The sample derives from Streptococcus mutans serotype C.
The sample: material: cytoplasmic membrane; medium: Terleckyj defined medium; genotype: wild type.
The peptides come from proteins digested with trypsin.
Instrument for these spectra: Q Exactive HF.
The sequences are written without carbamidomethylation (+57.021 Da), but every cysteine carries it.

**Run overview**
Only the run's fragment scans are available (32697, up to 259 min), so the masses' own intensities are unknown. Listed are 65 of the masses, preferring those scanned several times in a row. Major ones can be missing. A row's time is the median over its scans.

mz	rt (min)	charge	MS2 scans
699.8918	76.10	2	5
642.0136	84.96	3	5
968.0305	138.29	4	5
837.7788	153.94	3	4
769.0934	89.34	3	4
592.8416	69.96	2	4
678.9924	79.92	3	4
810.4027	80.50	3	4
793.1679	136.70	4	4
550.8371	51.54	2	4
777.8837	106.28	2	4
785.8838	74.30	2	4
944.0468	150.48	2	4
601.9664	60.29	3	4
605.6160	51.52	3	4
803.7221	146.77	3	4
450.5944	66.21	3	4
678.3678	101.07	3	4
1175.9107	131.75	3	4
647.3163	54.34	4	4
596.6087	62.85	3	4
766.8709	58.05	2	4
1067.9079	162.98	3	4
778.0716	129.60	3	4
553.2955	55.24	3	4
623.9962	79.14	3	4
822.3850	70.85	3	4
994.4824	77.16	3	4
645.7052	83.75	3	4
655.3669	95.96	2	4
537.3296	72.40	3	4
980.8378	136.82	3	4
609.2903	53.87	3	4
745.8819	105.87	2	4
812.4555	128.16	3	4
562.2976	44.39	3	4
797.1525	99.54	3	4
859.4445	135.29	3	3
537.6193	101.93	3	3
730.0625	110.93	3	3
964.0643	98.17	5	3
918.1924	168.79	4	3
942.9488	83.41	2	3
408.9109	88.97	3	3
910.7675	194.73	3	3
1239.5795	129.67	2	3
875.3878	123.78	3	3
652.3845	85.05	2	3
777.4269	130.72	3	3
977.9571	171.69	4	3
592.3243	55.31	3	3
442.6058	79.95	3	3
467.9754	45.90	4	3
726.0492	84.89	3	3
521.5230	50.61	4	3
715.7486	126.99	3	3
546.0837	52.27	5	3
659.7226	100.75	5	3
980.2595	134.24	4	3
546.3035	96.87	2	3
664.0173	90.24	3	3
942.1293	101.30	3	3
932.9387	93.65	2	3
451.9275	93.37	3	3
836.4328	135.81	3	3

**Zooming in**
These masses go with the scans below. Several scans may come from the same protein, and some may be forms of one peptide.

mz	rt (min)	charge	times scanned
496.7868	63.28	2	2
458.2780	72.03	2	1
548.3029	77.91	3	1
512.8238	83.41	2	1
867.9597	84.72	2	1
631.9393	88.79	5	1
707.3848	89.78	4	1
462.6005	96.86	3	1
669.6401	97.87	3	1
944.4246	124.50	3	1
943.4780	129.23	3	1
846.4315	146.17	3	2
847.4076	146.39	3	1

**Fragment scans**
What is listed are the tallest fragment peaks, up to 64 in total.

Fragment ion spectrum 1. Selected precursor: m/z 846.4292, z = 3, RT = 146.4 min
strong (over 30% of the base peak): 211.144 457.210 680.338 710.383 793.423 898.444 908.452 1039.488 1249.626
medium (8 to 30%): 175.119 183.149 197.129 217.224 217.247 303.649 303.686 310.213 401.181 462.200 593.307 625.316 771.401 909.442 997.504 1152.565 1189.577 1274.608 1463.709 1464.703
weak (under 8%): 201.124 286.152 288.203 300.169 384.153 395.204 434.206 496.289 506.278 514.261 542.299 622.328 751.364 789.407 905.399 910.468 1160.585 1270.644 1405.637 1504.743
Proposed peptides:
* AGTSYPVIWVDVPLMDISSSMIR, probability 99%
Source protein: Probable nicotinate-nucleotide adenylyltransferase (nadD, Q8DSI6)
Fragment matches: y_1 = 175.119, y_2 = 288.203, y_4 = 506.278, y_5 = 593.307, y_6 = 680.338, y_7 = 793.423, y_8 = 908.452, y_9 = 1039.488, y_10 = 1152.565, y_11 = 1249.626, y_11^2 = 625.316, y_13 = 1463.709, b_8 = 789.407, b_11 = 1189.577, b_5-H2O = 462.200, b_8-H2O = 771.401, b_12-H2O = 1270.644, int PL-CO = 183.149, int PV = 197.129, int IS = 201.124, int PL = 211.144, int IW = 300.169, int PVI = 310.213, int WVD = 401.181, int PLMD = 457.210, int PVIW = 496.289, int IWVD = 514.261, int PVIWVD = 710.383, y_13+i = 1464.703
Probably co-isolated: TSAATEAQYLVMNYVFENLGYR, charge 3, m/z 847.41; its peaks: y_3 = 395.204, y_5 = 622.328, y_7 = 898.444, y_8 = 997.504, y_10 = 1274.608

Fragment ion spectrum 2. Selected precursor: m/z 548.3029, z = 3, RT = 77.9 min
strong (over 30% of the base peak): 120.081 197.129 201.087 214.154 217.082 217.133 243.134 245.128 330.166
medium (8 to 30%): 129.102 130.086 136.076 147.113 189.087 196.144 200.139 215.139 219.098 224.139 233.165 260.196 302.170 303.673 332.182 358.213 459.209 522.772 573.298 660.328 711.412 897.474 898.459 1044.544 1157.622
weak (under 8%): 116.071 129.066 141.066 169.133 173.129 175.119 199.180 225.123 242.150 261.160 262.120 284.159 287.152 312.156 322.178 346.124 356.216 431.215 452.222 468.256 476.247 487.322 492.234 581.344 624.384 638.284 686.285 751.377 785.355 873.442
Proposed peptides:
* QLPFLFGESHQVLK, probability 99%
Source protein: ATP phosphoribosyltransferase regulatory subunit (hisZ, Q8DTQ5)
Fragment matches: y_1 = 147.113, y_2 = 260.196, y_4 = 487.322, y_5 = 624.384, y_6 = 711.412, y_6^2 = 356.216, y_8 = 897.474, y_9 = 1044.544, y_9^2 = 522.772, y_10 = 1157.622, b_2 = 242.150, y_1-H2O = 129.102, y_1-NH3 = 130.086, b_2-H2O = 224.139, b_2-NH3 = 225.123, b_3-NH3 = 322.178, b_4-H2O = 468.256, b_5-H2O = 581.344, a_2 = 214.154, int LPF = 358.213, int SHQV = 452.222, Imm-F = 120.081

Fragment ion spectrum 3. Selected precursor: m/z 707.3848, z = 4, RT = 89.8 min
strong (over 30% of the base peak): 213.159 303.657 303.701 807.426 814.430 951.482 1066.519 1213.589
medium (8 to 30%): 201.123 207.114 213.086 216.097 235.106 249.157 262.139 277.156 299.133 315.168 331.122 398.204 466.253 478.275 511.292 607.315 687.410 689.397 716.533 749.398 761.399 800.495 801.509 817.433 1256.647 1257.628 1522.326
Proposed peptides:
* IVSQTVLATTSNLIQGQEKPNDLIDK isolated at M+1, probability 40%
* IVSQTVLATTSN[Deamidated]LIQGQEKPNDLIDK, probability 15%
* something else, probability 45%
Either deamidation, or the instrument picked a heavier isotope.
Source protein: Pyrroline-5-carboxylate reductase (proC, A0AAX1K1Z0), if the peptide is right
Fragment matches (first sequence): y_2 = 262.139, y_7 = 814.430, y_11 = 1256.647, y_13^2 = 749.398, b_2 = 213.159, b_5-H2O = 511.292

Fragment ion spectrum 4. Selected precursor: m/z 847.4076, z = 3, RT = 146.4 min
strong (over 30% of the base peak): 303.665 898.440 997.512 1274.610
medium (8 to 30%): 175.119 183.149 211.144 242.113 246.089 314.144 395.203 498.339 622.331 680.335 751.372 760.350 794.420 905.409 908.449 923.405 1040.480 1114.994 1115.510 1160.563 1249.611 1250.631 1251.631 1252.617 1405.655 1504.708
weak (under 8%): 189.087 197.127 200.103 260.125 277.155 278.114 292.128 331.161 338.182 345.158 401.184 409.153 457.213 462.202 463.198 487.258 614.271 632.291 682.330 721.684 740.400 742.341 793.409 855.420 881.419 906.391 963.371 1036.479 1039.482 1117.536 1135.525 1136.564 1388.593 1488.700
Proposed peptides:
* TSAATEAQYLVMNYVFENLGYR, probability 99%
Source protein: GNAT family N-acetyltransferase (IGS65_003880, A0AAX1K5E1)
Fragment matches: y_1 = 175.119, y_2 = 338.182, y_3 = 395.203, y_5 = 622.331, y_6 = 751.372, y_7 = 898.440, y_8 = 997.512, y_9 = 1160.563, y_10 = 1274.610, y_11 = 1405.655, y_12 = 1504.708, b_2 = 189.087, b_3 = 260.125, b_4 = 331.161, b_7 = 632.291, b_8 = 760.350, b_9 = 923.405, b_10 = 1036.479, y_7-NH3 = 881.419, b_3-H2O = 242.113, b_7-H2O = 614.271, b_8-H2O = 742.341, b_9-H2O = 905.409, b_9-NH3 = 906.391, b_11-H2O = 1117.536, int AQ = 200.103, int MN = 246.089, int YL = 277.155, int NY = 278.114, int QY = 292.128, int VMN = 345.158, int MNY = 409.153

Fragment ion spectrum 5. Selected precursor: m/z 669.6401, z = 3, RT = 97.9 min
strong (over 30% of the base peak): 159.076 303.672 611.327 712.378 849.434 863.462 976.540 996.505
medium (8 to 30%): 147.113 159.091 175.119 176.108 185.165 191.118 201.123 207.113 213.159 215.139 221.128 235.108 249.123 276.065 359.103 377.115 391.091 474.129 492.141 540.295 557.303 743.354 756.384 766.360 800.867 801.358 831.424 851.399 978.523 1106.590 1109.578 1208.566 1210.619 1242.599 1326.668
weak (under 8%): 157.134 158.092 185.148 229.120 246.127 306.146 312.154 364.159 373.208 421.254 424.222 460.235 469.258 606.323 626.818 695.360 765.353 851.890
Proposed peptides:
* SAFTDCDTLFHTAAFFR, probability 99%
Source protein: NAD-dependent epimerase/dehydratase domain-containing protein (SMU_383c, Q8DVT4)
Fragment matches: y_1 = 175.119, y_3 = 469.258, y_4 = 540.295, y_5 = 611.327, y_6 = 712.378, y_7 = 849.434, y_8 = 996.505, y_9 = 1109.578, y_10 = 1210.619, y_12^2 = 743.354, y_13^2 = 800.867, y_14^2 = 851.399, b_2 = 159.076, b_3 = 306.146, y_1-NH3 = 158.092, y_6-NH3 = 695.360, y_7-H2O = 831.424, int TL = 215.139, int FT-CO = 221.128, int FT = 249.123, int DC = 276.065, int TDC-H2O = 359.103, int TDC = 377.115, int DCD = 391.091, int TDCD = 492.141

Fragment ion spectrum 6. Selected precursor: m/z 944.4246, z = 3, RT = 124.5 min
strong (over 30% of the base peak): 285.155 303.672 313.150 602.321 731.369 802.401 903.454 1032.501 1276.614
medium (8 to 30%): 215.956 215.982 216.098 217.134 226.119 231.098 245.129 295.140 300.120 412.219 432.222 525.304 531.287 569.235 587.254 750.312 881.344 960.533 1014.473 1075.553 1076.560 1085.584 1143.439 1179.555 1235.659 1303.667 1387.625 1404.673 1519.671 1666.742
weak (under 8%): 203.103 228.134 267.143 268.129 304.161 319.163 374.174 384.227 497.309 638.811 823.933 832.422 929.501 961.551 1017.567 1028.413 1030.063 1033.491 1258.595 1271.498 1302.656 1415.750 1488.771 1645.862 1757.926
Proposed peptides:
* NAVPSDWTYMFDQPFETAEAVQER, probability 99%
Source protein: GNAT family N-acetyltransferase (IGS65_003880, A0AAX1K5E1)
Fragment matches: y_2 = 304.161, y_3 = 432.222, y_4 = 531.287, y_5 = 602.321, y_6 = 731.369, y_7 = 802.401, y_8 = 903.454, y_9 = 1032.501, y_10 = 1179.555, y_11 = 1276.614, y_11^2 = 638.811, y_12 = 1404.673, y_14 = 1666.742, b_3 = 285.155, y_9-H2O = 1014.473, y_11-H2O = 1258.595, y_12-NH3 = 1387.625, b_3-H2O = 267.143, b_3-NH3 = 268.129, int ET-CO = 203.103, int PF-CO = 217.134, int QP = 226.119, int VQ = 228.134, int ET = 231.098, int PF = 245.129, int PSD = 300.120, int PSDWTY = 750.312

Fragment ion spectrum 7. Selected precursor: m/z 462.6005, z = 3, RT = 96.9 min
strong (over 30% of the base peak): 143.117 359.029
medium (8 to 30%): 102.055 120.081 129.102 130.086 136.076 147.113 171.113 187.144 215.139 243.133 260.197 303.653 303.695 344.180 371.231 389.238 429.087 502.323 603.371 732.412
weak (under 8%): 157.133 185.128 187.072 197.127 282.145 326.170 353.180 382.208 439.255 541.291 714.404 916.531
Proposed peptides:
* GIEGLAIETIELK, probability 99%
Source protein: Probable nicotinate-nucleotide adenylyltransferase (nadD, Q8DSI6)
Fragment matches: y_1 = 147.113, y_2 = 260.197, y_3 = 389.238, y_4 = 502.323, y_5 = 603.371, y_6 = 732.412, y_8 = 916.531, b_2 = 171.113, y_1-H2O = 129.102, y_1-NH3 = 130.086, y_3-H2O = 371.231, y_6-H2O = 714.404, b_3-H2O = 282.145, a_2 = 143.117, int LA-CO = 157.133, int LA = 185.128, int EG = 187.072, int TI-CO = 187.144, int TI-H2O = 197.127, int TI = 215.139, int IE = 243.133, int IET-H2O = 326.170, int IET = 344.180, Imm-E = 102.055

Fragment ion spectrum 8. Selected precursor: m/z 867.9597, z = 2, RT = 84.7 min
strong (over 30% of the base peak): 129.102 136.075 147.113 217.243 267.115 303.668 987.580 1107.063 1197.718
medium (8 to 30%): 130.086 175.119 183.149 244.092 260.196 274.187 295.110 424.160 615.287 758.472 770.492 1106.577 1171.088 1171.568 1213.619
Proposed peptides:
* MYENPITQSNIALLK, probability 99%
Source protein: Probable phosphopantothenoylcysteine decarboxylase (coaC, Q54433)
Fragment matches: y_1 = 147.113, y_2 = 260.196, y_7 = 758.472, y_9 = 987.580, y_11 = 1197.718, b_2 = 295.110, y_1-H2O = 129.102, y_1-NH3 = 130.086, a_2 = 267.115, int EN = 244.092, Imm-Y = 136.075

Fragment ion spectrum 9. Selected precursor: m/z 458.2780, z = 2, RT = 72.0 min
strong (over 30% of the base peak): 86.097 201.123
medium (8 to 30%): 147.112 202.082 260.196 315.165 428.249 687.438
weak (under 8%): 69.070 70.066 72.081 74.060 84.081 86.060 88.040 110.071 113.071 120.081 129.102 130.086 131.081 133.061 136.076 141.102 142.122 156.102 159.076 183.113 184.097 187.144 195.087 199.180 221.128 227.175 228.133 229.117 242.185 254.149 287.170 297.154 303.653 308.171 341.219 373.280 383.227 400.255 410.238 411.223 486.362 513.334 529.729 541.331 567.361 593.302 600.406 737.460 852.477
Proposed peptides:
* DISNLLIK, probability 99%
Source protein: ATP phosphoribosyltransferase regulatory subunit (hisZ, Q8DTQ5)
Fragment matches: y_1 = 147.112, y_2 = 260.196, y_3 = 373.280, y_4 = 486.362, y_5 = 600.406, y_6 = 687.438, b_2 = 229.117, y_1-H2O = 129.102, y_1-NH3 = 130.086, y_2-H2O = 242.185, a_1 = 88.040, a_2 = 201.123, int LL-CO = 199.180, int SN = 202.082, int LL = 227.175, int NL = 228.133, int ISN-H2O = 297.154, int ISN = 315.165, int NLL = 341.219, int ISNL = 428.249, Imm-K-NH3 = 84.081, Imm-L/I = 86.097

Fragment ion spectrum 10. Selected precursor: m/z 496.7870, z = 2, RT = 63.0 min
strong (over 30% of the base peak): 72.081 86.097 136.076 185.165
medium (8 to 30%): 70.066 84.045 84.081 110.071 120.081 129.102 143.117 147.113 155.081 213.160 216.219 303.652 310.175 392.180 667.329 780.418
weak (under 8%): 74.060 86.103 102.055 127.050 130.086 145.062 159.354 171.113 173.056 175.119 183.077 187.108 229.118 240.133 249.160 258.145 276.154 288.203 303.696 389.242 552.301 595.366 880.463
Proposed peptides:
* LVLDYIEK, probability 99%
Source protein: Probable nicotinate-nucleotide adenylyltransferase (nadD, Q8DSI6)
Fragment matches: y_1 = 147.113, y_2 = 276.154, y_3 = 389.242, y_4 = 552.301, y_5 = 667.329, y_6 = 780.418, b_2 = 213.160, y_1-H2O = 129.102, y_1-NH3 = 130.086, y_2-H2O = 258.145, a_2 = 185.165, int LD = 229.118, int LDY = 392.180, Imm-V = 72.081, Imm-E-H2O = 84.045, Imm-K-NH3 = 84.081, Imm-L/I = 86.097, Imm-E = 102.055, Imm-Y = 136.076

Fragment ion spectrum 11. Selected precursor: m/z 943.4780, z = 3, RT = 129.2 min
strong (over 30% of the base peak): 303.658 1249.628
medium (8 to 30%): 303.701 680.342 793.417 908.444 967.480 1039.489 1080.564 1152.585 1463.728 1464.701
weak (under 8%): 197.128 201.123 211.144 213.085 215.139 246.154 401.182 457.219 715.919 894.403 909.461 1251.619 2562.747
Compared with scan 1, this peptide measures about 291.15 Da heavier. Shared peaks include that scan's y_6, y_7, y_8, y_9, y_10, y_11 and y_13. Shifted by that mass: scan 1's b_8 to 1080.564 (b_10 here).
Proposed peptides:
* YKAGTSYPVIWVDVPLMDISSSMIR, probability 90%
Source protein: Probable nicotinate-nucleotide adenylyltransferase (nadD, Q8DSI6)
Fragment matches: y_6 = 680.342, y_7 = 793.417, y_8 = 908.444, y_9 = 1039.489, y_10 = 1152.585, y_11 = 1249.628, y_13 = 1463.728, b_9 = 967.480, b_10 = 1080.564, int PV = 197.128, int IS = 201.123, int PL = 211.144, int WVD = 401.182

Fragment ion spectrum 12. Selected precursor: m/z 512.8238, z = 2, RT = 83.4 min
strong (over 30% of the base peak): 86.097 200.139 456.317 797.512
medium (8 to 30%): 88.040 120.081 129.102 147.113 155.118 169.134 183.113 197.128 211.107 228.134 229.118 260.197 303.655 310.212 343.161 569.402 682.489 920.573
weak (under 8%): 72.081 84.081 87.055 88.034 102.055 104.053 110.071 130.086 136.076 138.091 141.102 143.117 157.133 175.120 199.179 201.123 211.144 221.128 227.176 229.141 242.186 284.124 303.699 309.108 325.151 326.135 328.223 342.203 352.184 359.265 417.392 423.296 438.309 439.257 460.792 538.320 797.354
Proposed peptides:
* NIDIPVLLK, probability 99%
Source protein: AI-2E family transporter (perM, O68573)
Fragment matches: y_1 = 147.113, y_2 = 260.197, y_5 = 569.402, y_6 = 682.489, y_7 = 797.512, b_2 = 228.134, b_3 = 343.161, y_1-H2O = 129.102, y_1-NH3 = 130.086, y_2-H2O = 242.186, b_2-NH3 = 211.107, b_3-H2O = 325.151, b_3-NH3 = 326.135, a_1 = 87.055, a_2 = 200.139, int PV-CO = 169.134, int PV = 197.128, int LL-CO = 199.179, int ID-CO = 201.123, int IP = 211.144, int LL = 227.176, int ID = 229.118, int IPV = 310.212, int IDI = 342.203, int IPVL = 423.296, int IDIP = 439.257, Imm-V = 72.081, Imm-K-NH3 = 84.081, Imm-L/I = 86.097, Imm-D = 88.040

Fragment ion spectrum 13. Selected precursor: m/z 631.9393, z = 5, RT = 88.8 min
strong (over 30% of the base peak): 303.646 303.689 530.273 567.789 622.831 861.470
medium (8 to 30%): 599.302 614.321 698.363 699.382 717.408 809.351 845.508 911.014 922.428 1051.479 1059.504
Proposed peptides:
* GLANEHTQAGIEIVGYKTQDAIKDALLSAK isolated at M+1, probability 55%
* something else, probability 45%
Source protein: ATP phosphoribosyltransferase regulatory subunit (hisZ, Q8DTQ5), if the peptide is right
Fragment matches: y_7 = 717.408, y_8 = 845.508, y_16^2 = 861.470, y_17^2 = 911.014, b_9 = 922.428

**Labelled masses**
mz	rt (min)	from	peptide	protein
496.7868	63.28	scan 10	LVLDYIEK	nadD
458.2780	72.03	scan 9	DISNLLIK	hisZ
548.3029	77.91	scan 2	QLPFLFGESHQVLK	hisZ
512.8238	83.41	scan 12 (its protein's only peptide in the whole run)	NIDIPVLLK	perM (rests on one peptide)
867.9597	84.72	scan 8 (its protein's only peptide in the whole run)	MYENPITQSNIALLK	coaC (rests on one peptide)
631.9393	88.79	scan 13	GLANEHTQAGIEIVGYKTQDAIKDALLSAK isolated at M+1 (uncertain)	hisZ, if the peptide is right
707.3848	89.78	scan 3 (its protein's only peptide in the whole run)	IVSQTVLATTSNLIQGQEKPNDLIDK isolated at M+1 (only a guess)	proC, if the peptide is right (rests on one peptide)
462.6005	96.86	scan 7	GIEGLAIETIELK	nadD
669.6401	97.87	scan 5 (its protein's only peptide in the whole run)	SAFTDCDTLFHTAAFFR	NAD-dependent epimerase/dehydratase domain-containing protein (Q8DVT4) (rests on one peptide)
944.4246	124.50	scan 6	NAVPSDWTYMFDQPFETAEAVQER	GNAT family N-acetyltransferase (A0AAX1K5E1)
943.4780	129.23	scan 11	YKAGTSYPVIWVDVPLMDISSSMIR	nadD
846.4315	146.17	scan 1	AGTSYPVIWVDVPLMDISSSMIR	nadD
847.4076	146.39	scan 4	TSAATEAQYLVMNYVFENLGYR	GNAT family N-acetyltransferase (A0AAX1K5E1)

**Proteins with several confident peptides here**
- Scans 1, 7, 10 and 11: 4 peptides of Probable nicotinate-nucleotide adenylyltransferase (nadD, Q8DSI6). These scans cover residues 88-100, 158-182 and 198-205 of its 210 residues.
- Scans 2 and 9: 2 peptides of ATP phosphoribosyltransferase regulatory subunit (hisZ, Q8DTQ5). These scans cover residues 27-34 and 206-219 of its 320 residues. Scan 13 may belong here too.
- Scans 4 and 6: 2 peptides of GNAT family N-acetyltransferase (IGS65_003880, A0AAX1K5E1). These scans cover residues 54-77 and 130-151 of its 231 residues.